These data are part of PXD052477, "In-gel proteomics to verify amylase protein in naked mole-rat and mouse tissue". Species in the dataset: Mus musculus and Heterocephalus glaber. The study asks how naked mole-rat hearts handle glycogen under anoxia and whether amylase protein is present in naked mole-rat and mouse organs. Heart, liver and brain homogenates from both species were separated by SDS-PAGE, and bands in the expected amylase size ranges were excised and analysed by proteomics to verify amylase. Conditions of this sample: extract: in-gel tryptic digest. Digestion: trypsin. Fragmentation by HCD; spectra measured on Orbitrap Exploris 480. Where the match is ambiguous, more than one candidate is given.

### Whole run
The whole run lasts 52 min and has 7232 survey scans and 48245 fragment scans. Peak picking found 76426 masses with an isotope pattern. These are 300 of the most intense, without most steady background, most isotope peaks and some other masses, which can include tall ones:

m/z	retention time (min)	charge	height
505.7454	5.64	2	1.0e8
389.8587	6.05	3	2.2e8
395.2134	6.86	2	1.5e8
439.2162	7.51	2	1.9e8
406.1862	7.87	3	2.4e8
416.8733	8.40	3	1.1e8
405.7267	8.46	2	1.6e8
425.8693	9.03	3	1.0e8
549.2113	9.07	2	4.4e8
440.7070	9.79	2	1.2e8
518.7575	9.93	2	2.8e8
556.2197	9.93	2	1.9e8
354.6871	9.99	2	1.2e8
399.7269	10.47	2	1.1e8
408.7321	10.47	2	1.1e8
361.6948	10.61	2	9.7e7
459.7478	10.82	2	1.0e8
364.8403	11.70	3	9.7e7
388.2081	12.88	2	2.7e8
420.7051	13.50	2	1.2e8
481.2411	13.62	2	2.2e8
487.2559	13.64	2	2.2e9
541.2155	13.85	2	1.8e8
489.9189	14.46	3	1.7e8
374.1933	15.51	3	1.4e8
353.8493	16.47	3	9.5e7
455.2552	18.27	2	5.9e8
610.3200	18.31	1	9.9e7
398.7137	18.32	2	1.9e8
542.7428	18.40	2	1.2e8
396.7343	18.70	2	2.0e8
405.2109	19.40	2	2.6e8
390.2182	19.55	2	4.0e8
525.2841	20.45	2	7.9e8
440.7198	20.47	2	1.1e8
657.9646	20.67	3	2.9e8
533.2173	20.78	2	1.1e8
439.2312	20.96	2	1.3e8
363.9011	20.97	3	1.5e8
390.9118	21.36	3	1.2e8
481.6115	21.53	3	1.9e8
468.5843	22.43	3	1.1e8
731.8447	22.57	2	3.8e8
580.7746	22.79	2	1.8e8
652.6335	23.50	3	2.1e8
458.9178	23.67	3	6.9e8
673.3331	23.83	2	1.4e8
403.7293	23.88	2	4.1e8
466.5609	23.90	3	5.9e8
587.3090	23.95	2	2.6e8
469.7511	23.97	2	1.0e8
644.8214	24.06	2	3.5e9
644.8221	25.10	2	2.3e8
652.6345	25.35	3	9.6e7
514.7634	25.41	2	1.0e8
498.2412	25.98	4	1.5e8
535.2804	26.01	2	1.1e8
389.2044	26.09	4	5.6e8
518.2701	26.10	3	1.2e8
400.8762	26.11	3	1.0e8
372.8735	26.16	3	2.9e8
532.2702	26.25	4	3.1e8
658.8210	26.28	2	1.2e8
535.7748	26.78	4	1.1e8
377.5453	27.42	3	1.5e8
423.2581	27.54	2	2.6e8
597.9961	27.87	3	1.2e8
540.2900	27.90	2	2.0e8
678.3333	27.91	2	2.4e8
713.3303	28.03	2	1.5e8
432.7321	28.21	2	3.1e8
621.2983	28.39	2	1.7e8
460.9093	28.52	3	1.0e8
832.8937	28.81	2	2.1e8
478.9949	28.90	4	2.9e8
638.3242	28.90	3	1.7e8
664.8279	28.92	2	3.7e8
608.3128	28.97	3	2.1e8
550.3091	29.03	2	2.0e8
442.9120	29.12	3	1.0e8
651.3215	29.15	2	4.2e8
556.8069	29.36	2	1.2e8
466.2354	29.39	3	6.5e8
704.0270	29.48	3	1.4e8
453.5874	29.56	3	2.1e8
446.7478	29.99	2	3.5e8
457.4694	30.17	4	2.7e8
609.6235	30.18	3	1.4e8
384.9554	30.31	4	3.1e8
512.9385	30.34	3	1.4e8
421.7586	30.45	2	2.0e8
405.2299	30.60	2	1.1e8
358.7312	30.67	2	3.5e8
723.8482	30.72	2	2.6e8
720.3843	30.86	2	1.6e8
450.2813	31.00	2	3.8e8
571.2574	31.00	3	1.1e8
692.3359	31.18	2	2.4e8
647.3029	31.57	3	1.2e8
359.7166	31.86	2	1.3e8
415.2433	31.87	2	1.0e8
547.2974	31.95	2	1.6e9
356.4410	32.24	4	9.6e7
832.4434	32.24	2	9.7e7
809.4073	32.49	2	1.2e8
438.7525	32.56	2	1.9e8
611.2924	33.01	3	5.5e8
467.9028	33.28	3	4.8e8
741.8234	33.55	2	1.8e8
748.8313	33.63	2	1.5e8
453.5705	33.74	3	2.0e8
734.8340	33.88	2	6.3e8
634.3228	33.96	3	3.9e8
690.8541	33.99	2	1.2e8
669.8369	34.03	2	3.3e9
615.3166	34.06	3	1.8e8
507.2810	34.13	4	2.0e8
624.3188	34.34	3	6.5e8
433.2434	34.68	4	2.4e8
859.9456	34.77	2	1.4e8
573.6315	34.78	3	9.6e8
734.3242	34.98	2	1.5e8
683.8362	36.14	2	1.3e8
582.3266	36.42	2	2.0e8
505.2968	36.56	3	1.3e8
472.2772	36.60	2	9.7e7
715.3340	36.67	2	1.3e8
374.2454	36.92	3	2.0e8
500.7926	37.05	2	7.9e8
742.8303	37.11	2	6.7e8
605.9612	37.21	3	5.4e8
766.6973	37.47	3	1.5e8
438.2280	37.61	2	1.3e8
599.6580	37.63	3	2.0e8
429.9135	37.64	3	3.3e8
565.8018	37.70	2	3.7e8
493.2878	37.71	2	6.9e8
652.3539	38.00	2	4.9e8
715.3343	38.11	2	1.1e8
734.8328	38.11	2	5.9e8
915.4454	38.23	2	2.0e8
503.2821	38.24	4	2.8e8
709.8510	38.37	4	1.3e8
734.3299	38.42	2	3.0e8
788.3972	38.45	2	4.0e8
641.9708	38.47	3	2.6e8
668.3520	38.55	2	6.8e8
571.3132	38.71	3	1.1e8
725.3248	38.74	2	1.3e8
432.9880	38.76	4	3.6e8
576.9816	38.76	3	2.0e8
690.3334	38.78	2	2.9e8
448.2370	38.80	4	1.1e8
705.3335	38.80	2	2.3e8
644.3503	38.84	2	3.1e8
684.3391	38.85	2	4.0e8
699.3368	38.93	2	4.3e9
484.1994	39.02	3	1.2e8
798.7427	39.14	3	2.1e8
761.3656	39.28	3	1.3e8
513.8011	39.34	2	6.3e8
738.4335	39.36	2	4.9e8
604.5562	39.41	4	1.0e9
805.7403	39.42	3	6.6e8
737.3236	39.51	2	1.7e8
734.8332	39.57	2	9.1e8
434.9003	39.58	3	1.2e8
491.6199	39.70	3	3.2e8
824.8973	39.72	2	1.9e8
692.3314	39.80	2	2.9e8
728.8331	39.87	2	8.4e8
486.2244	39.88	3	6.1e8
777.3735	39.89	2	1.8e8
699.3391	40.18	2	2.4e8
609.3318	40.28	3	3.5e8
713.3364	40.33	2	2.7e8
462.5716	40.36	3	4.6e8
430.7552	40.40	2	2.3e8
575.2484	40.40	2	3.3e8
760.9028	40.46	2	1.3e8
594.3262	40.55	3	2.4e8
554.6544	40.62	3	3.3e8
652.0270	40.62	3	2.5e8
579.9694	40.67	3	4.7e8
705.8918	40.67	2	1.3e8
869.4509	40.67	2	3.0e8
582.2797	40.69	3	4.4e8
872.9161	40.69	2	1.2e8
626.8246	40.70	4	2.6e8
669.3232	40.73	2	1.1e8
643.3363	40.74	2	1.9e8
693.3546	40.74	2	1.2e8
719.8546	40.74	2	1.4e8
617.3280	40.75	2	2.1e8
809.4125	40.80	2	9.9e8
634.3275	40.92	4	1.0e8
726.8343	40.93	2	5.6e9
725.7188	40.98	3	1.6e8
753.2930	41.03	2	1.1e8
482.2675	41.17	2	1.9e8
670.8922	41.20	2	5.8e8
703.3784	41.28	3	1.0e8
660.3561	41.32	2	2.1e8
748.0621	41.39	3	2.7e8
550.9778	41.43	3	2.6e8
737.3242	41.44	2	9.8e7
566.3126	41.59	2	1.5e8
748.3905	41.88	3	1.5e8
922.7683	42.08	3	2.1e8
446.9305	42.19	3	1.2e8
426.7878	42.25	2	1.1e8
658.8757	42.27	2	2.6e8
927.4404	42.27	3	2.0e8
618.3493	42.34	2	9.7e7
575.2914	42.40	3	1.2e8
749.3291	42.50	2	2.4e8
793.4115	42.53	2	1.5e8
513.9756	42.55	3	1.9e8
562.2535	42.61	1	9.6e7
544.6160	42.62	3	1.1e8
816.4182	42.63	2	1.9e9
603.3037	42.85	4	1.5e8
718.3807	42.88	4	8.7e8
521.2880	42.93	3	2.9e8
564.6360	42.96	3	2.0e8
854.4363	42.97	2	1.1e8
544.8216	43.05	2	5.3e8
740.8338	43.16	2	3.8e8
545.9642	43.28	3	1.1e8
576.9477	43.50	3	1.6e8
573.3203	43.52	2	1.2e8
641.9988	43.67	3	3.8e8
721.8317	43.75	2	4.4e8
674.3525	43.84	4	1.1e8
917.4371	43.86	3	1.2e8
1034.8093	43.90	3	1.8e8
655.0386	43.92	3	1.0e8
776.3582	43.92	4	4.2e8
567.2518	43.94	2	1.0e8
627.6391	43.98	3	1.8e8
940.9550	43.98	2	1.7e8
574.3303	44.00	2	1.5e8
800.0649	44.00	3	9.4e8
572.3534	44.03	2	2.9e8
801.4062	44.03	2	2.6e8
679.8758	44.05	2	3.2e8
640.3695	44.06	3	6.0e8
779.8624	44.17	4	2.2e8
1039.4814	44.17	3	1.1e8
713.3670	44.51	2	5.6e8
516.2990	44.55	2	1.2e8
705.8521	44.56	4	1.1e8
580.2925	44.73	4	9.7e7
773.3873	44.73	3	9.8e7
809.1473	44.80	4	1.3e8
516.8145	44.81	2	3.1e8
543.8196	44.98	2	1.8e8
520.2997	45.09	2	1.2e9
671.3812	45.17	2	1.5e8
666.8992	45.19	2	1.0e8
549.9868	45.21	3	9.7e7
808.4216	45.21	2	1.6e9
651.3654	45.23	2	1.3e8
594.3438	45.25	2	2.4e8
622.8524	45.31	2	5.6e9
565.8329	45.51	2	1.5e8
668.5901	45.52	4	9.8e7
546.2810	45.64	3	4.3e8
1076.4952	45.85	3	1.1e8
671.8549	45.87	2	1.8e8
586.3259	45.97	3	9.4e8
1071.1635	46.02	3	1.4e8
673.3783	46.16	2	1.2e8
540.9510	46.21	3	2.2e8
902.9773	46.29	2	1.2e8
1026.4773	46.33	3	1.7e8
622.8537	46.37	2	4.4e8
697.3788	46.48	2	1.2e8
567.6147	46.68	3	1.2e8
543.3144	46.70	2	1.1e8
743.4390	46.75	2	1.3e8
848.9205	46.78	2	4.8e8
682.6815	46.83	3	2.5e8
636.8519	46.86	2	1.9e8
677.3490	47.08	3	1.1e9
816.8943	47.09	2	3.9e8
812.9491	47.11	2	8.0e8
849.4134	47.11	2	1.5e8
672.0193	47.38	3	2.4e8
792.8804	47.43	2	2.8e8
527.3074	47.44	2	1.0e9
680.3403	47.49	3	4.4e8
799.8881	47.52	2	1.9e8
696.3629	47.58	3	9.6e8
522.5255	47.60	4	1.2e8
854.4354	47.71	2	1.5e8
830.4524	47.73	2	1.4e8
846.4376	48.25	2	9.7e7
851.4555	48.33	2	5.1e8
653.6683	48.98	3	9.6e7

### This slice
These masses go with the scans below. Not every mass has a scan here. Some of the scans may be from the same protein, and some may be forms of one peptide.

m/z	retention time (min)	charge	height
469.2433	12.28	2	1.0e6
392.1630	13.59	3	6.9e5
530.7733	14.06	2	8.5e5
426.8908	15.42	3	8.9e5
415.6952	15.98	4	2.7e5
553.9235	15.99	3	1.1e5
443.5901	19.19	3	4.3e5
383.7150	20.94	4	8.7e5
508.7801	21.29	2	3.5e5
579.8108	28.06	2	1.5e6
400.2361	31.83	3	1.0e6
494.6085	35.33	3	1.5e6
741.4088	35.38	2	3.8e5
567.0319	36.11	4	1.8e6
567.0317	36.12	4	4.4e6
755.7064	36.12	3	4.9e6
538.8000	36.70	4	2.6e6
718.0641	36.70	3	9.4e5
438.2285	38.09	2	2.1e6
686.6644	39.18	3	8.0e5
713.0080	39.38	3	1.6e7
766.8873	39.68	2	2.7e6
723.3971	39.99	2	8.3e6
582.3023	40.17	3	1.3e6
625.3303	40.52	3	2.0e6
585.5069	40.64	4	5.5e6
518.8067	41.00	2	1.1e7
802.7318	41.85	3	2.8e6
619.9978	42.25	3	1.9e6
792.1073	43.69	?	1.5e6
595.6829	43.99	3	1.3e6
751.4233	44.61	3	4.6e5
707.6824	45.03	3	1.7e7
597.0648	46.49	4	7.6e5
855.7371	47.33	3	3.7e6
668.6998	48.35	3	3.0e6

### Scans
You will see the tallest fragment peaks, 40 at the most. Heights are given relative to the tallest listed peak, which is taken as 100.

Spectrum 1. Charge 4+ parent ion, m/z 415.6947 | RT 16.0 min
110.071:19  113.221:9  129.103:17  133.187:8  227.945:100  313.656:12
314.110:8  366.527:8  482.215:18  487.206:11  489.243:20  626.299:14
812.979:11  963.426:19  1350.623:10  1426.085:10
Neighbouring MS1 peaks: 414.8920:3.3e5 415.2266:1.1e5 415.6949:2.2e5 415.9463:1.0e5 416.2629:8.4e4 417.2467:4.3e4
Interpretation: M(ox)THTLPSSYHNEAR (90%)
Protein: Liprin-alpha-2 isoform X2 (PPFIA2, A0A0P6K248, Heterocephalus glaber)
Labelled peaks:
- y_4, 489.24
- y_5, 626.30
- y_5(2+), 313.66
- y_8, 963.43
- y_8(2+), 482.22
- b_4, 487.21
- immonium H, 110.07

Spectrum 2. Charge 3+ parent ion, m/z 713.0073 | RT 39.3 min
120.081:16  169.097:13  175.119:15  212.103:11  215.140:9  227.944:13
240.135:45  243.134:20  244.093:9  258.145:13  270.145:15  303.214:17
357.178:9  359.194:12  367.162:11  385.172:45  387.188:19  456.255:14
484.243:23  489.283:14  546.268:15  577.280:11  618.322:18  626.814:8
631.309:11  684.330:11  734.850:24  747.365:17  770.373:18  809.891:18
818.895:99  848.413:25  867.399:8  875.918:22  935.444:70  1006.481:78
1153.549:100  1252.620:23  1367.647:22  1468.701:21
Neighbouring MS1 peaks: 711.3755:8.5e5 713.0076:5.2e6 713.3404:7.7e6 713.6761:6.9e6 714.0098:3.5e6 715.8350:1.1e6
Interpretation: GSLENPATDVFASTEEGEKR (99%)
Protein: 26S proteasome non-ATPase regulatory subunit 12 (PSMD12, G5BVE2, Heterocephalus glaber)
Labelled peaks:
- y_1, 175.12
- y_2, 303.21
- y_4, 489.28
- y_5, 618.32
- y_6, 747.37
- y_7, 848.41
- y_8, 935.44
- y_9, 1006.48
- y_10, 1153.55
- y_10(2+), 577.28
- y_11, 1252.62
- y_11(2+), 626.81
- y_12, 1367.65
- y_12(2+), 684.33
- y_13, 1468.70
- y_13(2+), 734.85
- y_15(2+), 818.90
- y_16(2+), 875.92
- b_3, 258.15
- b_4, 387.19
- b_8, 770.37
- y_15-H2O(2+), 809.89
- b_3-H2O, 240.14
- a_4, 359.19
- int. PA, 169.10
- int. NP, 212.10
- int. LE-CO, 215.14
- int. LE, 243.13
- int. EN, 244.09
- int. PAT, 270.15
- int. LEN, 357.18
- int. PATD, 385.17
- int. PATDV, 484.24
- int. PATDVF, 631.31
- immonium F, 120.08

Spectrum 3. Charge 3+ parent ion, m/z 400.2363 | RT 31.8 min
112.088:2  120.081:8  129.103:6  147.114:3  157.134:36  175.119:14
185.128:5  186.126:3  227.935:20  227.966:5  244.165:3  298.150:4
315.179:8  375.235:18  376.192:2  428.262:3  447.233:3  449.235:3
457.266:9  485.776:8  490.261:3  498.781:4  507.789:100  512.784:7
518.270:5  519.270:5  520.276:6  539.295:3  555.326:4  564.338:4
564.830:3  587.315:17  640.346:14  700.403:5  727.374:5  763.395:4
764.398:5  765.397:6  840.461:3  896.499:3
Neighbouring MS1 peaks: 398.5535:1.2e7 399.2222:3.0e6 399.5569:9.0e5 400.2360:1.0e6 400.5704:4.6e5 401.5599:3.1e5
Interpretation: AITGRIPDSLR (99%)
Protein: C-terminal-binding protein 1 (GW7_18963, G5BCJ5, Heterocephalus glaber)
Labelled peaks:
- y_1, 175.12
- y_3, 375.24
- y_4, 490.26
- y_5, 587.32
- y_6, 700.40
- y_8(2+), 457.27
- y_9(2+), 507.79
- y_10(2+), 564.34
- b_2, 185.13
- b_10(2+), 512.78
- y_8-NH3, 896.50
- y_9-H2O(2+), 498.78
- y_10-H2O(2+), 555.33
- a_2, 157.13
- int. TGR, 315.18
- int. ITGR, 428.26
- immonium R-NH3, 112.09

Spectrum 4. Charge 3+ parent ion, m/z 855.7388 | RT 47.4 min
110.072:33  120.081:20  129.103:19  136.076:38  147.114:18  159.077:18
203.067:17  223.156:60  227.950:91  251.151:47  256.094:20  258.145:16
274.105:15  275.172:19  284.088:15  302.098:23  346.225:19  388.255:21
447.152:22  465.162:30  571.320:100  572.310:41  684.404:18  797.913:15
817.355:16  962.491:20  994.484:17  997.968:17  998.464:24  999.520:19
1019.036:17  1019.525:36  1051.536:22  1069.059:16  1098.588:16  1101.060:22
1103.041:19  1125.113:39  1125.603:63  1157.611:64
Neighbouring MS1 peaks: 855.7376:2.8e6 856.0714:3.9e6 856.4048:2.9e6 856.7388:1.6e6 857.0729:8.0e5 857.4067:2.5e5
Interpretation: ASDSPIDLFC(cam)GHFTGDASDAIIQK (90%)
Protein: Guanine deaminase (Gda, A0AAX6NWD1, Heterocephalus glaber)
Labelled peaks:
- y_1, 147.11
- y_2, 275.17
- y_3, 388.26
- y_18(2+), 997.97
- y_20(2+), 1103.04
- b_2, 159.08
- b_3, 274.11
- y_1-H2O, 129.10
- y_2-NH3, 258.15
- y_10-H2O, 999.52
- b_3-H2O, 256.09
- immonium H, 110.07
- immonium F, 120.08
- y_18(2+) 13C, 998.46

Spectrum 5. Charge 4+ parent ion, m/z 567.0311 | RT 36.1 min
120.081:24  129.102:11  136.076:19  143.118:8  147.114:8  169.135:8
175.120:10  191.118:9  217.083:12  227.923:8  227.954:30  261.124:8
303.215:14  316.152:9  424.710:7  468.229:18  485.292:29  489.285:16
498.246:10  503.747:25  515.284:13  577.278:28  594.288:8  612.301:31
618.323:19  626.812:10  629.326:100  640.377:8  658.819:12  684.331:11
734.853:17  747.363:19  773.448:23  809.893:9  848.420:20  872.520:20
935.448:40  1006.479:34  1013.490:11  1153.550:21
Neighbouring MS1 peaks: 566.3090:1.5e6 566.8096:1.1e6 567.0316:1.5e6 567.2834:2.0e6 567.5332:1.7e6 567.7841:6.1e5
Compared with scan 2, the neutral mass is about 128.10 Da heavier. The peaks in common include that scan's y_7, y_8, y_9, y_10, y_10(2+), y_11(2+), y_12(2+) and y_13(2+). Moved by the same mass: scan 2's b_4 to 515.28 (b_5 here).
Interpretation: KGSLENPATDVFASTEEGEKR (99%)
Protein: 26S proteasome non-ATPase regulatory subunit 12 (PSMD12, G5BVE2, Heterocephalus glaber)
Labelled peaks:
- y_1, 175.12
- y_2, 303.22
- y_4, 489.29
- y_5, 618.32
- y_6, 747.36
- y_7, 848.42
- y_7(2+), 424.71
- y_8, 935.45
- y_8(2+), 468.23
- y_9, 1006.48
- y_9(2+), 503.75
- y_10, 1153.55
- y_10(2+), 577.28
- y_11(2+), 626.81
- y_12(2+), 684.33
- y_13(2+), 734.85
- b_5, 515.28
- b_6, 629.33
- b_10, 1013.49
- y_15-H2O(2+), 809.89
- b_6-NH3, 612.30
- int. TD, 217.08
- int. TDV, 316.15
- immonium F, 120.08

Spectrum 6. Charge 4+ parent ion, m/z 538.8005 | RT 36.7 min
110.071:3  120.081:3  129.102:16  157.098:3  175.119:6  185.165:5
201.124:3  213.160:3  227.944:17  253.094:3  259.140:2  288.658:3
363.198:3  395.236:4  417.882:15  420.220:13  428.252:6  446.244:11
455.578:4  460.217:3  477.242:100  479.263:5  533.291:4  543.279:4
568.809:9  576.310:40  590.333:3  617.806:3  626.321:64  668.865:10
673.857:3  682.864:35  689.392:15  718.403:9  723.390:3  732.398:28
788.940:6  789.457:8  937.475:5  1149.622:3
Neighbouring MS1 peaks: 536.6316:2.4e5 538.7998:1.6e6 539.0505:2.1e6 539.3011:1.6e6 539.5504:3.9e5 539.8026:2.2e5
Interpretation: DAKLDKSQIHDIVLVGGSTR (99%)
Protein: Heat shock cognate 71 kDa protein (Hspa8, P63017, Mus musculus)
Labelled peaks:
- y_1, 175.12
- y_3, 363.20
- y_4, 420.22
- y_5, 477.24
- y_6, 576.31
- y_6(2+), 288.66
- y_7, 689.39
- b_4, 428.25
- b_5, 543.28
- b_10(2+), 568.81
- b_11(2+), 626.32
- b_11(3+), 417.88
- b_12(2+), 682.86
- b_12(3+), 455.58
- b_13(2+), 732.40
- b_14(2+), 788.94
- y_2-NH3, 259.14
- y_5-NH3, 460.22
- b_11-NH3(2+), 617.81
- b_12-H2O(2+), 673.86
- b_13-H2O(2+), 723.39
- int. VG-CO, 129.10
- int. VG, 157.10
- int. IV-CO, 185.17
- int. IV, 213.16
- int. HD, 253.09
- int. IHDI, 479.26
- immonium H, 110.07

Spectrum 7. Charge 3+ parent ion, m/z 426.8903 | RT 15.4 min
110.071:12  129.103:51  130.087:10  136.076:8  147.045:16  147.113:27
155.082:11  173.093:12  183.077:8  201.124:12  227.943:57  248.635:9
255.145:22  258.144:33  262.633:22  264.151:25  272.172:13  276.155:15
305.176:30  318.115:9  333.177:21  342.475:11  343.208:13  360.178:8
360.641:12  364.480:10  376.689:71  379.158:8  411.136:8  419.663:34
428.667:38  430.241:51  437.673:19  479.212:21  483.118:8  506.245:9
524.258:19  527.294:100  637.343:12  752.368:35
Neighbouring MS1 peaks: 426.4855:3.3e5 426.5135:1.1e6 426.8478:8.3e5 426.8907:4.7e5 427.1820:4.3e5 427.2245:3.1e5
Interpretation: HRETLDPSAPR (99%)
Protein: Cytochrome P450 (LOC101716410, A0AAX6QIG1, Heterocephalus glaber)
Labelled peaks:
- y_2, 272.17
- y_3, 343.21
- y_4, 430.24
- y_5, 527.29
- y_5(2+), 264.15
- b_4, 524.26
- b_4(2+), 262.63
- b_5, 637.34
- b_6, 752.37
- b_6(2+), 376.69
- y_2-NH3, 255.15
- b_2-H2O, 276.16
- b_4-H2O, 506.25
- immonium H, 110.07

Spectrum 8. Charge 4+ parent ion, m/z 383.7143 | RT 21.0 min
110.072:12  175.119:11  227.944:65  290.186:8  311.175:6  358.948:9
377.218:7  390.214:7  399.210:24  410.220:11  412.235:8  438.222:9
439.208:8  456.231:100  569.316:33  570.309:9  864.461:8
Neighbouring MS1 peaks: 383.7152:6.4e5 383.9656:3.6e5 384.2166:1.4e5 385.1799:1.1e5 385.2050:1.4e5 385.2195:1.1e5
Interpretation: VHKEIEQVIGSHR (90%)
Protein: Cytochrome P450 (LOC101716410, A0AAX6QIG1, Heterocephalus glaber)
Labelled peaks:
- y_1, 175.12
- y_3, 399.21
- y_4, 456.23
- y_5, 569.32
- y_12(4+), 358.95
- b_7, 864.46
- y_4-H2O, 438.22
- y_4-NH3, 439.21
- y_7-NH3(2+), 390.21
- immonium H, 110.07

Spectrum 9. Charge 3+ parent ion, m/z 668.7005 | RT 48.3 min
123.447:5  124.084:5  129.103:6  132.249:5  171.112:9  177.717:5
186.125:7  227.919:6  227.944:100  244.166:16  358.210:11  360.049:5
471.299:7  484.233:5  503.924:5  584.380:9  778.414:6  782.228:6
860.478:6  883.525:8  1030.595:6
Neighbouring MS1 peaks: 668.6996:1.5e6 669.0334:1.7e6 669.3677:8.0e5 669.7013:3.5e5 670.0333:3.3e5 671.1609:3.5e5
Interpretation: IGNFEVGKEFDALLINPK (90%)
Protein: Guanine deaminase (Gda, A0AAX6NWD1, Heterocephalus glaber)
Labelled peaks:
- y_2, 244.17
- y_3, 358.21
- y_4, 471.30
- y_5, 584.38
- y_8, 883.53
- y_9, 1030.60
- y_15(2+), 860.48
- b_2, 171.11
- y_1-H2O, 129.10
- y_14-NH3(2+), 778.41

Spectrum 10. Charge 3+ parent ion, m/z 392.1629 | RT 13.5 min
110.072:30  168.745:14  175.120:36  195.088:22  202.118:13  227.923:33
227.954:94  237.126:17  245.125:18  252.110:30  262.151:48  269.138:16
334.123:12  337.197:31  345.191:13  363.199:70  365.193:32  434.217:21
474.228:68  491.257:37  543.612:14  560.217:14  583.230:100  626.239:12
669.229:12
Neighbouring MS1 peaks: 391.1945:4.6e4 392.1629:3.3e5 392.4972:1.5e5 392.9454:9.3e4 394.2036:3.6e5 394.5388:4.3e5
Interpretation: unknown

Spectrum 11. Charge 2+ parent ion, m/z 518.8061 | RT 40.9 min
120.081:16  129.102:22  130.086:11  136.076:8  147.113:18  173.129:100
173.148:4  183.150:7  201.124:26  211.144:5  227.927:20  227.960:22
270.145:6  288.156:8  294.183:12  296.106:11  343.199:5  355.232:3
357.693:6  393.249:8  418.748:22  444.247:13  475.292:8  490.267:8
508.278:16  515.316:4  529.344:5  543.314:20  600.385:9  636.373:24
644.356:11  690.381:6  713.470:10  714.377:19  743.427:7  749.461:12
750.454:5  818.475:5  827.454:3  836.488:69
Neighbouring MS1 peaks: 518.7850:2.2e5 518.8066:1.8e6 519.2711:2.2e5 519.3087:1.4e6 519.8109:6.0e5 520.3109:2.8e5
Interpretation: SLSLKDVFK (99%)
Protein: Guanine deaminase (Gda, A0AAX6NWD1, Heterocephalus glaber)
Labelled peaks:
- y_1, 147.11
- y_2, 294.18
- y_3, 393.25
- y_4, 508.28
- y_5, 636.37
- y_6, 749.46
- y_7, 836.49
- y_7(2+), 418.75
- y_8(2+), 475.29
- b_2, 201.12
- b_3, 288.16
- b_5, 529.34
- b_6, 644.36
- b_7, 743.43
- y_1-H2O, 129.10
- y_1-NH3, 130.09
- y_4-H2O, 490.27
- y_7-H2O, 818.48
- b_3-H2O, 270.15
- a_2, 173.13
- int. KDV, 343.20
- int. SLKD, 444.25
- immonium F, 120.08

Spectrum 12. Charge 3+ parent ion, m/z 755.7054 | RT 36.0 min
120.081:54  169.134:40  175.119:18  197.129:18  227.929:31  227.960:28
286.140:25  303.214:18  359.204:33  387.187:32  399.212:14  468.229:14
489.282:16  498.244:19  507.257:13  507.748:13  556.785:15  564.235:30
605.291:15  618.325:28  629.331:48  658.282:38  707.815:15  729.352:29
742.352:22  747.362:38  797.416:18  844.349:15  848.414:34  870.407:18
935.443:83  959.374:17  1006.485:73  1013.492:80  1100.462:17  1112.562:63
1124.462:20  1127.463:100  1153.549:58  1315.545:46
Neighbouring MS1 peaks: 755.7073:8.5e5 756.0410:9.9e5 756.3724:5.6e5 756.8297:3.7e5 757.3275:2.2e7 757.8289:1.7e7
Same neutral mass as scan 5, at another charge and at about the same time. Shared peaks include scan 5's y_4, y_5, y_6, y_7, y_8, y_8(2+), y_9 and y_10.
Interpretation: KGSLENPATDVFASTEEGEKR (99%)
Protein: 26S proteasome non-ATPase regulatory subunit 12 (PSMD12, G5BVE2, Heterocephalus glaber)
Labelled peaks:
- y_1, 175.12
- y_2, 303.21
- y_4, 489.28
- y_5, 618.33
- y_6, 747.36
- y_7, 848.41
- y_8, 935.44
- y_8(2+), 468.23
- y_9, 1006.49
- y_10, 1153.55
- b_6, 629.33
- b_8, 797.42
- b_8(2+), 399.21
- b_10, 1013.49
- b_10(2+), 507.26
- b_11, 1112.56
- b_11(2+), 556.79
- y_6-H2O, 729.35
- b_10-H2O(2+), 498.24
- int. GSLE, 387.19
- immonium F, 120.08

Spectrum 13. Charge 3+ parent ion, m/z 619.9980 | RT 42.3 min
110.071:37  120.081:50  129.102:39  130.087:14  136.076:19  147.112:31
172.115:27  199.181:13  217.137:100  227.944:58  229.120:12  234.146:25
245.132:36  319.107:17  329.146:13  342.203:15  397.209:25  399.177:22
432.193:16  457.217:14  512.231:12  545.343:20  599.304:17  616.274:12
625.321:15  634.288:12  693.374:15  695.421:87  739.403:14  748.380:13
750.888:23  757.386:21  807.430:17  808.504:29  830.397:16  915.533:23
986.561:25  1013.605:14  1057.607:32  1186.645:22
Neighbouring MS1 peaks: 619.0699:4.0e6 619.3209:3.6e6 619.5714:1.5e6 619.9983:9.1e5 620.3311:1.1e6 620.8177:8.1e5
Interpretation: MLIDAQEAAEQLGKNVK (99%)
Protein: Rap1 GTPase-GDP dissociation stimulator 1 (RAP1GDS1, A0A0P6JYB3, Heterocephalus glaber)
Labelled peaks:
- y_1, 147.11
- y_5, 545.34
- y_8, 915.53
- y_9, 986.56
- y_10, 1057.61
- y_11, 1186.65
- y_13(2+), 693.37
- y_14(2+), 750.89
- y_15(2+), 807.43
- b_2, 245.13
- y_1-H2O, 129.10
- y_1-NH3, 130.09
- a_2, 217.14
- int. AQE, 329.15
- int. LID, 342.20
Probable co-eluting peptide: M(ox)GNIIPLNVPR, charge 2, m/z 620.35; its peaks: b_3 319.11, b_4 432.19, y_6 695.42, y_7 808.50

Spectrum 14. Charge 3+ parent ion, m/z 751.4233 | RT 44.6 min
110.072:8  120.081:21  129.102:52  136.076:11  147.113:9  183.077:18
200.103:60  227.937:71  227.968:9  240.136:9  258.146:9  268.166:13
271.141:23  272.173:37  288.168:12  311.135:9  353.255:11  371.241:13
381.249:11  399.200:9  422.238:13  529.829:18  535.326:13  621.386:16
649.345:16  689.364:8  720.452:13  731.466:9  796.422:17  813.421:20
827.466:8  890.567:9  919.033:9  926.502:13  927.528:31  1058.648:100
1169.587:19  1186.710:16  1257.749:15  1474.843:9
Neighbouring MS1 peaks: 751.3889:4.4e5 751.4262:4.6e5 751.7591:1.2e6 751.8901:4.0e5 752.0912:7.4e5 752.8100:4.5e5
Interpretation: AQAQPLGLSEAQPAAVVHLVPR (99%)
Protein: Protein PML (Pml, G5BRF9, Heterocephalus glaber)
Labelled peaks:
- y_2, 272.17
- y_3, 371.24
- y_5, 621.39
- y_6, 720.45
- y_8, 890.57
- y_10, 1058.65
- y_10(2+), 529.83
- y_11, 1186.71
- y_12, 1257.75
- y_18(2+), 927.53
- b_2, 200.10
- b_3, 271.14
- b_4, 399.20
- b_2-NH3, 183.08
- int. PAA, 240.14
- int. GLS, 258.15
- int. PLG, 268.17
- int. PLGL, 381.25
- immonium H, 110.07

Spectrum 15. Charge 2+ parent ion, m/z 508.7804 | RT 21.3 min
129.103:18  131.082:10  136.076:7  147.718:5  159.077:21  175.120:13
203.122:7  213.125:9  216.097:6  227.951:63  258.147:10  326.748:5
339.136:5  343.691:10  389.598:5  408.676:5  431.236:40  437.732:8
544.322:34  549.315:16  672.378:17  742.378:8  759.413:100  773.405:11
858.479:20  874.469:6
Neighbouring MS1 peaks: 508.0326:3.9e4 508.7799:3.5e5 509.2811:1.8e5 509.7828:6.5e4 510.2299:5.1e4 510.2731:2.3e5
Interpretation: SAVSQLGQAR (99%)
Protein: Protein PML (Pml, G5BRF9, Heterocephalus glaber)
Labelled peaks:
- y_1, 175.12
- y_4, 431.24
- y_5, 544.32
- y_6, 672.38
- y_7, 759.41
- y_8, 858.48
- b_2, 159.08
- b_3, 258.15
- y_7-NH3, 742.38
- a_2, 131.08
- int. SQ, 216.10

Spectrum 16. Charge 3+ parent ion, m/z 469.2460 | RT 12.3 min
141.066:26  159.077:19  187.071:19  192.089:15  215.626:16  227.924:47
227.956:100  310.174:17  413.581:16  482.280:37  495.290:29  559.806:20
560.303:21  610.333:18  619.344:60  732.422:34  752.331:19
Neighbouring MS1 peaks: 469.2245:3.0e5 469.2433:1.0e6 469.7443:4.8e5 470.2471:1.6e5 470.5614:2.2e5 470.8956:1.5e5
Interpretation: ADTEEKIHAHVR (99%)
Protein: Protein PML (Pml, G5BRF9, Heterocephalus glaber)
Labelled peaks:
- y_4, 482.28
- y_5, 619.34
- y_5(2+), 310.17
- y_6, 732.42
- y_8(2+), 495.29
- y_9(2+), 559.81
- y_10(2+), 610.33
- b_2, 187.07
- a_2, 159.08
- y_9(2+) 13C, 560.30

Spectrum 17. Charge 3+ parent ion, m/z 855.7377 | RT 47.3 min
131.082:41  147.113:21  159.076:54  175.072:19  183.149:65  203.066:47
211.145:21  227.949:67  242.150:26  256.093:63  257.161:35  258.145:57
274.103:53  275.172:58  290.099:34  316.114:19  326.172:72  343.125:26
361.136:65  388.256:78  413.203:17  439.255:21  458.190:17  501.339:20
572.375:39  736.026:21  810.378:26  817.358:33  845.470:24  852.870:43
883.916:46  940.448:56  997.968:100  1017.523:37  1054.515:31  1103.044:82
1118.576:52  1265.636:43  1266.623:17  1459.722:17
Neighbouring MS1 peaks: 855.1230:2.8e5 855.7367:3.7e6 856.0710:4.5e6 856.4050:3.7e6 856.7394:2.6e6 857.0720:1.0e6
Same precursor as scan 4 and at about the same time. The peaks in common include scan 4's b_2, b_3, y_1, y_2, y_3, y_18(2+) and y_20(2+).
Interpretation: ASDSPIDLFC(cam)GHFTGDASDAIIQK (99%)
Protein: Guanine deaminase (Gda, A0AAX6NWD1, Heterocephalus glaber)
Labelled peaks:
- y_1, 147.11
- y_2, 275.17
- y_3, 388.26
- y_4, 501.34
- y_5, 572.38
- y_8, 845.47
- y_10, 1017.52
- y_11, 1118.58
- y_12, 1265.64
- y_14, 1459.72
- y_15(2+), 810.38
- y_16(2+), 883.92
- y_17(2+), 940.45
- y_18(2+), 997.97
- y_19(2+), 1054.52
- y_20(2+), 1103.04
- b_2, 159.08
- b_3, 274.10
- b_4, 361.14
- b_5, 458.19
- y_2-H2O, 257.16
- y_2-NH3, 258.15
- b_3-H2O, 256.09
- b_4-H2O, 343.13
- a_2, 131.08
- int. SD-CO, 175.07
- int. PI-CO, 183.15
- int. SD, 203.07
- int. PI, 211.15
- int. IQ, 242.15
- int. SDS, 290.10
- int. PID, 326.17
- int. DSPI, 413.20
- int. PIDL, 439.26

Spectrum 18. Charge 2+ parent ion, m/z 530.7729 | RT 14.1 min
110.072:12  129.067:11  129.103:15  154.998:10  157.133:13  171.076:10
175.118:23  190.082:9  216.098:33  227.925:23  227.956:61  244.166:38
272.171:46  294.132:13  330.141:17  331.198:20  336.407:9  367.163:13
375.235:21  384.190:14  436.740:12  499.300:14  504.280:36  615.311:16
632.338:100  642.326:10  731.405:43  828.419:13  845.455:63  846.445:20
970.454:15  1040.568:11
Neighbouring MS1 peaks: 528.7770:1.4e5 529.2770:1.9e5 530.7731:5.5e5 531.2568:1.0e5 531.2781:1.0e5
Interpretation: TNNVQEVTR (99%)
Protein: Mitochondrial disaggregase (GW7_07745, G5AVU0, Heterocephalus glaber)
Labelled peaks:
- y_1, 175.12
- y_3, 375.24
- y_4, 504.28
- y_5, 632.34
- y_6, 731.41
- y_7, 845.46
- b_2, 216.10
- b_3, 330.14
- y_5-NH3, 615.31
- y_7-NH3, 828.42

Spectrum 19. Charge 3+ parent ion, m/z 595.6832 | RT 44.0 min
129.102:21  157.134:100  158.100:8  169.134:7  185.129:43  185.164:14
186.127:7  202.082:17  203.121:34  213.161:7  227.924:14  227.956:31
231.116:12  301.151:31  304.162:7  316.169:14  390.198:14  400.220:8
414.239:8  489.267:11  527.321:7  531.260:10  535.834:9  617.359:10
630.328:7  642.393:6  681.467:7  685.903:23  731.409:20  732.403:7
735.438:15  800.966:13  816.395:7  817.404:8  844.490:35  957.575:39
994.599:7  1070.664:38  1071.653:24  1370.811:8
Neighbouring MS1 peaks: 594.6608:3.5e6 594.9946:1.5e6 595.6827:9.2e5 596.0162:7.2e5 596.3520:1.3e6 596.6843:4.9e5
Interpretation: AIMVSNVLLINKVNEK (99%)
Protein: Guanine deaminase (Gda, A0AAX6NWD1, Heterocephalus glaber)
Labelled peaks:
- y_3, 390.20
- y_4, 489.27
- y_5, 617.36
- y_6, 731.41
- y_7, 844.49
- y_8, 957.58
- y_9, 1070.66
- y_9(2+), 535.83
- y_11(2+), 642.39
- y_12, 1370.81
- y_12(2+), 685.90
- y_13(2+), 735.44
- y_14(2+), 800.97
- b_2, 185.13
- b_3, 316.17
- y_1-H2O, 129.10
- y_7-NH3(2+), 414.24
- y_9-NH3(2+), 527.32
- a_2, 157.13
- int. VL-CO, 185.16
- int. SN, 202.08
- int. MV-CO, 203.12
- int. VL, 213.16
- int. MV, 231.12
- int. VSN, 301.15
- int. VSNV, 400.22

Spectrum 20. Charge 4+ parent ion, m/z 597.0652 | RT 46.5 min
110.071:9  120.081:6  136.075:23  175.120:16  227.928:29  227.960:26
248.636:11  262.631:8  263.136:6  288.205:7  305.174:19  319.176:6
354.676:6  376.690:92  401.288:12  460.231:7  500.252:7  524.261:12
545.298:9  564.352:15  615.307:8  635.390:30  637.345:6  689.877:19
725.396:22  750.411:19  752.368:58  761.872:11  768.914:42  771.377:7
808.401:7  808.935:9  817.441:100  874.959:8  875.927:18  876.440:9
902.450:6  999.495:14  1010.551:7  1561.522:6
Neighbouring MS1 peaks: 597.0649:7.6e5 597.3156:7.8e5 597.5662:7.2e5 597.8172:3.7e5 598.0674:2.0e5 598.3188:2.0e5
Against scan 7, this peptide measures about 1106.58 Da heavier. The peaks in common include scan 7's b_4, b_4(2+), b_5, b_6 and b_6(2+). Shifted by that mass, divided by the ion's charge: that scan's y_5(2+) to 817.44 (y_14(2+) here).
Interpretation: HRETLDPSAPRDFIDAYLLR (99%)
Protein: Cytochrome P450 (LOC101716410, A0AAX6QIG1, Heterocephalus glaber)
Labelled peaks:
- y_1, 175.12
- y_2, 288.21
- y_3, 401.29
- y_4, 564.35
- y_5, 635.39
- y_6, 750.41
- y_8, 1010.55
- y_11(2+), 689.88
- y_12(2+), 725.40
- y_13(2+), 768.91
- y_14(2+), 817.44
- y_14(3+), 545.30
- y_15(2+), 874.96
- b_4, 524.26
- b_4(2+), 262.63
- b_5, 637.35
- b_5(2+), 319.18
- b_6, 752.37
- b_6(2+), 376.69
- b_13(2+), 761.87
- b_15(2+), 875.93
- y_14-NH3(2+), 808.94
- b_16-H2O(2+), 902.45
- immonium H, 110.07
- immonium F, 120.08
- immonium Y, 136.08

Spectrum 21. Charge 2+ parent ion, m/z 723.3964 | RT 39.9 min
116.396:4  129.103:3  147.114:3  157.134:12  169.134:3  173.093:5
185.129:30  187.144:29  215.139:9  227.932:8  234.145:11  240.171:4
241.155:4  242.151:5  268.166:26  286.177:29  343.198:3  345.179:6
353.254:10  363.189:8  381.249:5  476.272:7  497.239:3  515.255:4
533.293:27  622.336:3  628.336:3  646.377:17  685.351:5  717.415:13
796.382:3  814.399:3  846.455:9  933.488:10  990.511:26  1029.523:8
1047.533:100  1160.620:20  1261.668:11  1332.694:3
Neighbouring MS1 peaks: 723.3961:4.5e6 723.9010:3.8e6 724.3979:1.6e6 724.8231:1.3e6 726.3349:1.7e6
Interpretation: LATLGGSEALGLESK (99%)
Protein: Guanine deaminase (Gda, A0AAX6NWD1, Heterocephalus glaber)
Labelled peaks:
- y_1, 147.11
- y_2, 234.15
- y_3, 363.19
- y_4, 476.27
- y_5, 533.29
- y_6, 646.38
- y_7, 717.42
- y_8, 846.46
- y_9, 933.49
- y_10, 990.51
- y_11, 1047.53
- y_12, 1160.62
- y_13, 1261.67
- y_14, 1332.69
- b_2, 185.13
- b_3, 286.18
- y_1-H2O, 129.10
- y_3-H2O, 345.18
- y_11-H2O, 1029.52
- y_13-H2O(2+), 622.34
- b_3-H2O, 268.17
- b_4-H2O, 381.25
- a_2, 157.13
- int. AT, 173.09
- int. TL-CO, 187.14
- int. TL, 215.14
- int. ALG, 242.15
- int. ATLG, 343.20

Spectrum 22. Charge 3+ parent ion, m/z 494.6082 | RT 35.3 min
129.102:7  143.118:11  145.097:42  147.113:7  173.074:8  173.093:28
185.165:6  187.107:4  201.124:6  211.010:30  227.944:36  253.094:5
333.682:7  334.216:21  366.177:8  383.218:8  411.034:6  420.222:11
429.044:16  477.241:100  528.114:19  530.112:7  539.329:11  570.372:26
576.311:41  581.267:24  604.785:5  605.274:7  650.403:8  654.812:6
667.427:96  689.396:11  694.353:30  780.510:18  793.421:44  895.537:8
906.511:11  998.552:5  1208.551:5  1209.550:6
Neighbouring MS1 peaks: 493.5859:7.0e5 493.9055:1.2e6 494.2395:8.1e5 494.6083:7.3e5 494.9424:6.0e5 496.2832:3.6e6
Relative to scan 6, this peptide measures about 670.37 Da lighter. Shared peaks include scan 6's y_4, y_5, y_6 and y_7.
Interpretation: SQIHDIVLVGGSTR (90%)
Protein: Heat shock cognate 71 kDa protein (Hspa8, P63017, Mus musculus)
Labelled peaks:
- y_4, 420.22
- y_5, 477.24
- y_6, 576.31
- y_7, 689.40
- b_5, 581.27
- b_6, 694.35
- b_7, 793.42
- b_8, 906.51
- int. IHD, 366.18

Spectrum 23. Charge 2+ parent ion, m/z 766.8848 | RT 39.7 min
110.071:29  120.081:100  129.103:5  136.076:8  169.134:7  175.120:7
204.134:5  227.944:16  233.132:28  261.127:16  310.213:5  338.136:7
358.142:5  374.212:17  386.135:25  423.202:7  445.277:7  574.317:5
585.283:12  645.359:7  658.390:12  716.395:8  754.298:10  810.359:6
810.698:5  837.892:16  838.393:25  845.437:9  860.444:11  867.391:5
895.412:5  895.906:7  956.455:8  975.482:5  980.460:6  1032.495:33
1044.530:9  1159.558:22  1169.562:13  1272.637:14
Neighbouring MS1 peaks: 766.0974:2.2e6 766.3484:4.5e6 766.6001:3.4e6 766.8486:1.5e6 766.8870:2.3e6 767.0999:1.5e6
Interpretation: M(ox)LIDAQEAAEQLGK (99%)
Protein: Rap1 GTPase-GDP dissociation stimulator 1 (RAP1GDS1, A0A0P6JYB3, Heterocephalus glaber)
Labelled peaks:
- y_2, 204.13
- y_4, 445.28
- y_5, 574.32
- y_6, 645.36
- y_7, 716.40
- y_8, 845.44
- y_10, 1044.53
- y_11, 1159.56
- y_12, 1272.64
- b_2, 261.13
- b_3, 374.21
- y_1-H2O, 129.10
- b_3-CH4SO, 310.21
- a_2, 233.13

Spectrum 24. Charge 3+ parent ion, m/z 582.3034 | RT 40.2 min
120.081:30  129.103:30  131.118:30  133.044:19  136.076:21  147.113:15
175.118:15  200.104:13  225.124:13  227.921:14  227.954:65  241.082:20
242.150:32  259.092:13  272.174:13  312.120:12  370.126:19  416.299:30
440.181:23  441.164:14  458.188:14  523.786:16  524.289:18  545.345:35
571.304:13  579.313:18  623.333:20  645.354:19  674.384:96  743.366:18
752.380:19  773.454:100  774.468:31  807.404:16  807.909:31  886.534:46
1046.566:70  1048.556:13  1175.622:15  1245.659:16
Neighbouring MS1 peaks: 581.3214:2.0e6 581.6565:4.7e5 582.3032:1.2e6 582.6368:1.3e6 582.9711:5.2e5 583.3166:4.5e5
Interpretation: IQEEAQC(cam)LVEELRK (99%)
Protein: Cytochrome P450 (LOC101716410, A0AAX6QIG1, Heterocephalus glaber)
Labelled peaks:
- y_1, 147.11
- y_3, 416.30
- y_4, 545.35
- y_5, 674.38
- y_6, 773.45
- y_7, 886.53
- y_8, 1046.57
- y_8(2+), 523.79
- y_10, 1245.66
- y_10(2+), 623.33
- y_12(2+), 752.38
- b_2, 242.15
- y_1-H2O, 129.10
- y_12-H2O(2+), 743.37
- y_13-H2O(2+), 807.40
- b_2-NH3, 225.12
- int. AQ, 200.10
- int. EE-H2O, 241.08
- int. EE, 259.09
- int. QEEA, 458.19
- immonium C(cam), 133.04
- y_8(2+) 13C, 524.29
- y_13-H2O(2+) 13C, 807.91

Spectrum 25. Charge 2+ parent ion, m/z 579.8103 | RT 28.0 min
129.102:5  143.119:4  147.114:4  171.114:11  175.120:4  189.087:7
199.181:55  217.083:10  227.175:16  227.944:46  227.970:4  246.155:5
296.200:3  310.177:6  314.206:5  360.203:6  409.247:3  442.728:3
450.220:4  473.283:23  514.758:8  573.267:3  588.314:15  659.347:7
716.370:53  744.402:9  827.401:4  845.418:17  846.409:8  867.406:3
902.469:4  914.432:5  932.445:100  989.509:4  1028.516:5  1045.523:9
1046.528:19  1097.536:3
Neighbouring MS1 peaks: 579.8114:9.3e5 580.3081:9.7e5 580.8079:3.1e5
Interpretation: LLSEGADINAR (99%)
Protein: Mitochondrial disaggregase (GW7_07745, G5AVU0, Heterocephalus glaber)
Labelled peaks:
- y_1, 175.12
- y_2, 246.16
- y_3, 360.20
- y_4, 473.28
- y_5, 588.31
- y_6, 659.35
- y_7, 716.37
- y_8, 845.42
- y_9, 932.45
- y_10, 1045.52
- b_2, 227.18
- b_3, 314.21
- y_8-H2O, 827.40
- y_9-H2O, 914.43
- y_10-NH3, 1028.52
- y_10-NH3(2+), 514.76
- b_3-H2O, 296.20
- a_2, 199.18
- int. SE-CO, 189.09
- int. SE, 217.08

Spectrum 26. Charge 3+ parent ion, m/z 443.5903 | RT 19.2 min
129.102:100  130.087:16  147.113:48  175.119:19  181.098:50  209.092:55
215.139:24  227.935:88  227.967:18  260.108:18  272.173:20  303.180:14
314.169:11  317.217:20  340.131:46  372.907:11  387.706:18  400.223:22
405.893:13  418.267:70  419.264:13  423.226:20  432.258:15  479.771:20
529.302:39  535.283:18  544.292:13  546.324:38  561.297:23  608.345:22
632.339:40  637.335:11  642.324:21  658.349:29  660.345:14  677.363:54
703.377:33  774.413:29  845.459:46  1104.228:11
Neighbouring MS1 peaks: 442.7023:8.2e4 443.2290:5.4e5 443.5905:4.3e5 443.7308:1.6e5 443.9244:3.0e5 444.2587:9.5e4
Interpretation: LKELAAAAEKER (99%)
Protein: Sterile alpha motif domain-containing protein 14 (Samd14, Q8K070, Mus musculus)
Labelled peaks:
- y_1, 175.12
- y_3, 432.26
- y_4, 561.30
- y_5, 632.34
- y_6, 703.38
- y_7, 774.41
- y_7(2+), 387.71
- y_8, 845.46
- y_8(2+), 423.23
- y_9(2+), 479.77
- y_10(2+), 544.29
- y_11(2+), 608.35
- y_11(3+), 405.89
- y_10-H2O(2+), 535.28
- int. AAEK, 400.22

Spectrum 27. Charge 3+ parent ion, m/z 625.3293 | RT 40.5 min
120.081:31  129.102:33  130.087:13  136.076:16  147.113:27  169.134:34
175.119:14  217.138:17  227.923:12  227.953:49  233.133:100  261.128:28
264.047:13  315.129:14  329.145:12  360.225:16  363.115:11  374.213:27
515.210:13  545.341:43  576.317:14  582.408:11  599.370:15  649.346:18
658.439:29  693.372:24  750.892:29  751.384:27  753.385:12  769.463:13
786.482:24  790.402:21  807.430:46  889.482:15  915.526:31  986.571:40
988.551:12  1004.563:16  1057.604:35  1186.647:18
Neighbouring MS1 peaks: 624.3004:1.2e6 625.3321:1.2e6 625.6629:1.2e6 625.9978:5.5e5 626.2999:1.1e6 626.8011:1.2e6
Compared with scan 13, the neutral mass is about 15.99 Da heavier. Shared peaks include that scan's y_5, y_8, y_9, y_10, y_11, y_13(2+), y_14(2+) and y_15(2+). Moved by the same mass: that scan's b_2 to 261.13.
Interpretation: M(ox)LIDAQEAAEQLGKNVK (99%)
Protein: Rap1 GTPase-GDP dissociation stimulator 1 (RAP1GDS1, A0A0P6JYB3, Heterocephalus glaber)
Labelled peaks:
- y_1, 147.11
- y_3, 360.23
- y_5, 545.34
- y_7, 786.48
- y_8, 915.53
- y_9, 986.57
- y_10, 1057.60
- y_11, 1186.65
- y_13(2+), 693.37
- y_14(2+), 750.89
- y_15(2+), 807.43
- y_16(3+), 576.32
- b_2, 261.13
- b_3, 374.21
- y_1-H2O, 129.10
- y_1-NH3, 130.09
- y_7-NH3, 769.46
- y_12-NH3(2+), 649.35
- b_7-CH4SO, 753.39
- a_2, 233.13
- int. DAQ, 315.13
- int. AQE, 329.15

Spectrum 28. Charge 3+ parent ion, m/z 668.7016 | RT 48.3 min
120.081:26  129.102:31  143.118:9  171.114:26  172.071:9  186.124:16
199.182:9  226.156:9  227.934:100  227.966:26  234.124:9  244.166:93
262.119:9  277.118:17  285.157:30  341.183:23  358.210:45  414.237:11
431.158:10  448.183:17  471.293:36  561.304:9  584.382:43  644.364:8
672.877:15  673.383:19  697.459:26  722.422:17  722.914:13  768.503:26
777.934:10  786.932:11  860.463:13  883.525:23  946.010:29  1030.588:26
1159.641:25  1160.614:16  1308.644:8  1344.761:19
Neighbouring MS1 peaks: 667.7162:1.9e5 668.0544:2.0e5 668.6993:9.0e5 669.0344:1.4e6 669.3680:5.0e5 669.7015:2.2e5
The same precursor as scan 9 and at about the same time. The peaks in common include that scan's b_2, y_2, y_3, y_4, y_5, y_8, y_9 and y_15(2+).
Interpretation: IGNFEVGKEFDALLINPK (99%)
Protein: Guanine deaminase (Gda, A0AAX6NWD1, Heterocephalus glaber)
Labelled peaks:
- y_2, 244.17
- y_3, 358.21
- y_4, 471.29
- y_5, 584.38
- y_6, 697.46
- y_7, 768.50
- y_8, 883.53
- y_9, 1030.59
- y_10, 1159.64
- y_11(2+), 644.36
- y_12, 1344.76
- y_12(2+), 672.88
- y_13(2+), 722.42
- y_14(2+), 786.93
- y_15(2+), 860.46
- y_17(2+), 946.01
- b_2, 171.11
- b_3, 285.16
- y_1-H2O, 129.10
- y_2-H2O, 226.16
- y_3-NH3, 341.18
- y_14-H2O(2+), 777.93
- a_2, 143.12
- int. GN, 172.07
- int. GK, 186.12
- int. NF-CO, 234.12
- int. NF, 262.12
- int. FE, 277.12
- int. EVGK, 414.24
- int. GNFE, 448.18
- immonium F, 120.08
- y_12(2+) 13C, 673.38

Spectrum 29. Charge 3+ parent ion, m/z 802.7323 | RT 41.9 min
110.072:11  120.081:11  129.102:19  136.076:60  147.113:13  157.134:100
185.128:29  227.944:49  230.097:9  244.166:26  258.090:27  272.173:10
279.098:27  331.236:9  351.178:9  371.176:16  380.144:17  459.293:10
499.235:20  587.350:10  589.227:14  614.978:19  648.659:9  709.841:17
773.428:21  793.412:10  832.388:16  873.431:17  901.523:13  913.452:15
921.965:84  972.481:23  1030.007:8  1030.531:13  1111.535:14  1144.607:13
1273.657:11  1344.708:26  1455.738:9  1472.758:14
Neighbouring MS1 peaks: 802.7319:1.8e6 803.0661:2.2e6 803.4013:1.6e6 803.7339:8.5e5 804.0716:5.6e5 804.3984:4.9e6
Interpretation: AIYDTPC(cam)IQAENEKWQQALK (99%)
Protein: 26S proteasome non-ATPase regulatory subunit 12 (PSMD12, G5BVE2, Heterocephalus glaber)
Labelled peaks:
- y_1, 147.11
- y_3, 331.24
- y_4, 459.29
- y_5, 587.35
- y_6, 773.43
- y_7, 901.52
- y_9, 1144.61
- y_10, 1273.66
- y_11, 1344.71
- y_12, 1472.76
- y_13(2+), 793.41
- y_14(2+), 873.43
- y_15(2+), 921.97
- y_16(2+), 972.48
- y_17(2+), 1030.01
- y_18(2+), 1111.54
- b_2, 185.13
- y_1-H2O, 129.10
- y_12-NH3, 1455.74
- y_15-NH3(2+), 913.45
- a_2, 157.13
- int. PC(cam)-CO, 230.10
- int. PC(cam), 258.09
- int. YD, 279.10
- int. PC(cam)I, 371.18
- int. YDT, 380.14
- int. PC(cam)IQ, 499.24
- immonium Y, 136.08

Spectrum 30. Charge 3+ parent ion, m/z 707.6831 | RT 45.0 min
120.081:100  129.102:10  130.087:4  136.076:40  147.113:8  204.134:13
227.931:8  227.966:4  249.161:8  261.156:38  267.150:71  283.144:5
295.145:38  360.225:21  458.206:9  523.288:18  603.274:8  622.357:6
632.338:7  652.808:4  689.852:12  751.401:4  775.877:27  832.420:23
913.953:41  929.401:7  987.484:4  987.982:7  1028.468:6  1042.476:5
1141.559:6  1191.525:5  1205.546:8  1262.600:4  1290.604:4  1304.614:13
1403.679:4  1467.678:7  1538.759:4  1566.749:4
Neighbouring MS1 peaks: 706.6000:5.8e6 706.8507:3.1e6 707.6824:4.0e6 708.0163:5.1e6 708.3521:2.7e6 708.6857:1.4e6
Interpretation: FFYLGDDRNIEEVYVGGK (99%)
Protein: Guanine deaminase (Gda, A0AAX6NWD1, Heterocephalus glaber)
Labelled peaks:
- y_1, 147.11
- y_2, 204.13
- y_3, 261.16
- y_4, 360.23
- y_5, 523.29
- y_6, 622.36
- y_7, 751.40
- y_11(2+), 632.34
- y_12(2+), 689.85
- y_14(2+), 775.88
- y_15(2+), 832.42
- y_16(2+), 913.95
- y_17(2+), 987.48
- b_2, 295.15
- b_3, 458.21
- y_1-H2O, 129.10
- y_1-NH3, 130.09
- a_2, 267.15
- immonium F, 120.08
- immonium Y, 136.08
- y_17(2+) 13C, 987.98

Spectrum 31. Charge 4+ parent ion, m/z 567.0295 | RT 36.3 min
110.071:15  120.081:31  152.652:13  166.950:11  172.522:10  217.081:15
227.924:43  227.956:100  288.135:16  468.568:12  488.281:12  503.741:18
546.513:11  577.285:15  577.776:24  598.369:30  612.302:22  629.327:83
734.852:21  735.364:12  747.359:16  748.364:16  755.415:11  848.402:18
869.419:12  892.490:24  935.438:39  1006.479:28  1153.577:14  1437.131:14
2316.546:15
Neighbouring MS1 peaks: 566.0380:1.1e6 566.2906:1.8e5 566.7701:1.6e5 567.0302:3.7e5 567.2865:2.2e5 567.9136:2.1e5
Same neutral mass as scan 12, at another charge and at about the same time. The peaks in common include that scan's b_6, y_6, y_7, y_8 and y_9.
Interpretation: KGSLENPATDVFASTEEGEKR (90%)
Protein: 26S proteasome non-ATPase regulatory subunit 12 (PSMD12, G5BVE2, Heterocephalus glaber)
Labelled peaks:
- y_6, 747.36
- y_7, 848.40
- y_8, 935.44
- y_9, 1006.48
- y_9(2+), 503.74
- y_10(2+), 577.29
- y_13(2+), 734.85
- b_6, 629.33
- b_6-NH3, 612.30
- int. TD, 217.08
- immonium F, 120.08

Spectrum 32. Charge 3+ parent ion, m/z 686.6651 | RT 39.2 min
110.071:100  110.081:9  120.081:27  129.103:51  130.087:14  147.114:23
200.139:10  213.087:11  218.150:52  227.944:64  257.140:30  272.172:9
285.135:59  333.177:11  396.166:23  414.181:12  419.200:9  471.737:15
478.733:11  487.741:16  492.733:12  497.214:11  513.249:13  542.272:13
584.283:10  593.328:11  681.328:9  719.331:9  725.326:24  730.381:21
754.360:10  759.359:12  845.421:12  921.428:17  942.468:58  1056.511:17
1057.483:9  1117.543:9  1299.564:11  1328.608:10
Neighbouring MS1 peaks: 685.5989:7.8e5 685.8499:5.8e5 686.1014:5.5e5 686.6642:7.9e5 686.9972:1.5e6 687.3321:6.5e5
Interpretation: HFEKPDTFNPDHFLDAK (99%)
Protein: Cytochrome P450 (LOC101716410, A0AAX6QIG1, Heterocephalus glaber)
Labelled peaks:
- y_1, 147.11
- y_2, 218.15
- y_3, 333.18
- y_5, 593.33
- y_6, 730.38
- y_7, 845.42
- y_8, 942.47
- y_8(2+), 471.74
- y_9, 1056.51
- b_2, 285.14
- b_3, 414.18
- b_4, 542.27
- b_6, 754.36
- b_11, 1328.61
- y_1-H2O, 129.10
- y_1-NH3, 130.09
- y_2-H2O, 200.14
- b_3-H2O, 396.17
- b_7-H2O(2+), 419.20
- b_8-H2O(2+), 492.73
- a_2, 257.14
- int. PD, 213.09
- int. PDHF, 497.21
- int. DHFL, 513.25
- int. PDHFLD, 725.33
- immonium H, 110.07
- immonium F, 120.08

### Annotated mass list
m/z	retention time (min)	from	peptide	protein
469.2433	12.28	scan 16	ADTEEKIHAHVR	Pml
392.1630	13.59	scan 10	not assigned	-
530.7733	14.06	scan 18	TNNVQEVTR	Mitochondrial disaggregase (G5AVU0)
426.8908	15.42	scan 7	HRETLDPSAPR	Cytochrome P450 (A0AAX6QIG1)
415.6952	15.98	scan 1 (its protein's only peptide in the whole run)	M(ox)THTLPSSYHNEAR	PPFIA2 (rests on one peptide)
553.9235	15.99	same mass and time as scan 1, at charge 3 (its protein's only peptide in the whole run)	M(ox)THTLPSSYHNEAR	PPFIA2 (rests on one peptide)
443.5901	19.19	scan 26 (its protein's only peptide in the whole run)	LKELAAAAEKER	Samd14 (rests on one peptide)
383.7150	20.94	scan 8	VHKEIEQVIGSHR	Cytochrome P450 (A0AAX6QIG1)
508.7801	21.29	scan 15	SAVSQLGQAR	Pml
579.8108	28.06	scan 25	LLSEGADINAR	Mitochondrial disaggregase (G5AVU0)
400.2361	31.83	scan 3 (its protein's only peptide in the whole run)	AITGRIPDSLR	C-terminal-binding protein 1 (G5BCJ5) (rests on one peptide)
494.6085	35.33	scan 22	SQIHDIVLVGGSTR	Hspa8
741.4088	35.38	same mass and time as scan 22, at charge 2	SQIHDIVLVGGSTR	Hspa8
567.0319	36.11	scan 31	KGSLENPATDVFASTEEGEKR	PSMD12
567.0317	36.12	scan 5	KGSLENPATDVFASTEEGEKR	PSMD12
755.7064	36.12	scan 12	KGSLENPATDVFASTEEGEKR	PSMD12
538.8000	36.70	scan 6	DAKLDKSQIHDIVLVGGSTR	Hspa8
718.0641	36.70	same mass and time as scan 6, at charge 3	DAKLDKSQIHDIVLVGGSTR	Hspa8
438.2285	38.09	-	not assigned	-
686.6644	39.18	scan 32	HFEKPDTFNPDHFLDAK	Cytochrome P450 (A0AAX6QIG1)
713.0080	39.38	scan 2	GSLENPATDVFASTEEGEKR	PSMD12
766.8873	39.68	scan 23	M(ox)LIDAQEAAEQLGK	RAP1GDS1
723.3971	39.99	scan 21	LATLGGSEALGLESK	Gda
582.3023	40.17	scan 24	IQEEAQC(cam)LVEELRK	Cytochrome P450 (A0AAX6QIG1)
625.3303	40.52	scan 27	M(ox)LIDAQEAAEQLGKNVK	RAP1GDS1
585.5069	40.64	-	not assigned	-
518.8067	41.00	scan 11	SLSLKDVFK	Gda
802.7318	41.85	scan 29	AIYDTPC(cam)IQAENEKWQQALK	PSMD12
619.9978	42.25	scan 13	MLIDAQEAAEQLGKNVK	RAP1GDS1
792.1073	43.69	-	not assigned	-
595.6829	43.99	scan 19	AIMVSNVLLINKVNEK	Gda
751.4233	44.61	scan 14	AQAQPLGLSEAQPAAVVHLVPR	Pml
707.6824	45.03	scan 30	FFYLGDDRNIEEVYVGGK	Gda
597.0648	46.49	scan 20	HRETLDPSAPRDFIDAYLLR	Cytochrome P450 (A0AAX6QIG1)
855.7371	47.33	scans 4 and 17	ASDSPIDLFC(cam)GHFTGDASDAIIQK	Gda
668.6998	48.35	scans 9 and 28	IGNFEVGKEFDALLINPK	Gda

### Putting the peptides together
- Scans 2, 5, 12, 29 and 31: 3 peptides of 26S proteasome non-ATPase regulatory subunit 12 (PSMD12, G5BVE2, Heterocephalus glaber). These scans cover residues 249-268 and 330-350 of its 456 residues.
- Scans 4, 9, 11, 17, 19, 21, 28 and 30: 6 peptides of Guanine deaminase (Gda, A0AAX6NWD1, Heterocephalus glaber). These scans cover residues 422-521 of its 530 residues.
- Scans 6 and 22: 2 peptides of Heat shock cognate 71 kDa protein (Hspa8, P63017, Mus musculus). These scans cover residues 323-342 of its 646 residues.
- Scans 7, 8, 20, 24 and 32: 5 peptides of Cytochrome P450 (LOC101716410, A0AAX6QIG1, Heterocephalus glaber). These scans cover residues 146-159, 252-271, 328-340 and 405-421 of its 455 residues.
- Scans 13, 23 and 27: 2 peptides of Rap1 GTPase-GDP dissociation stimulator 1 (RAP1GDS1, A0A0P6JYB3, Heterocephalus glaber). These scans cover residues 428-444 of its 606 residues.
- Scans 14, 15 and 16: 3 peptides of Protein PML (Pml, G5BRF9, Heterocephalus glaber). These scans cover residues 262-283 and 424-445 of its 854 residues.
- Scans 18 and 25: 2 peptides of Mitochondrial disaggregase (GW7_07745, G5AVU0, Heterocephalus glaber). These scans cover residues 143-162 of its 726 residues.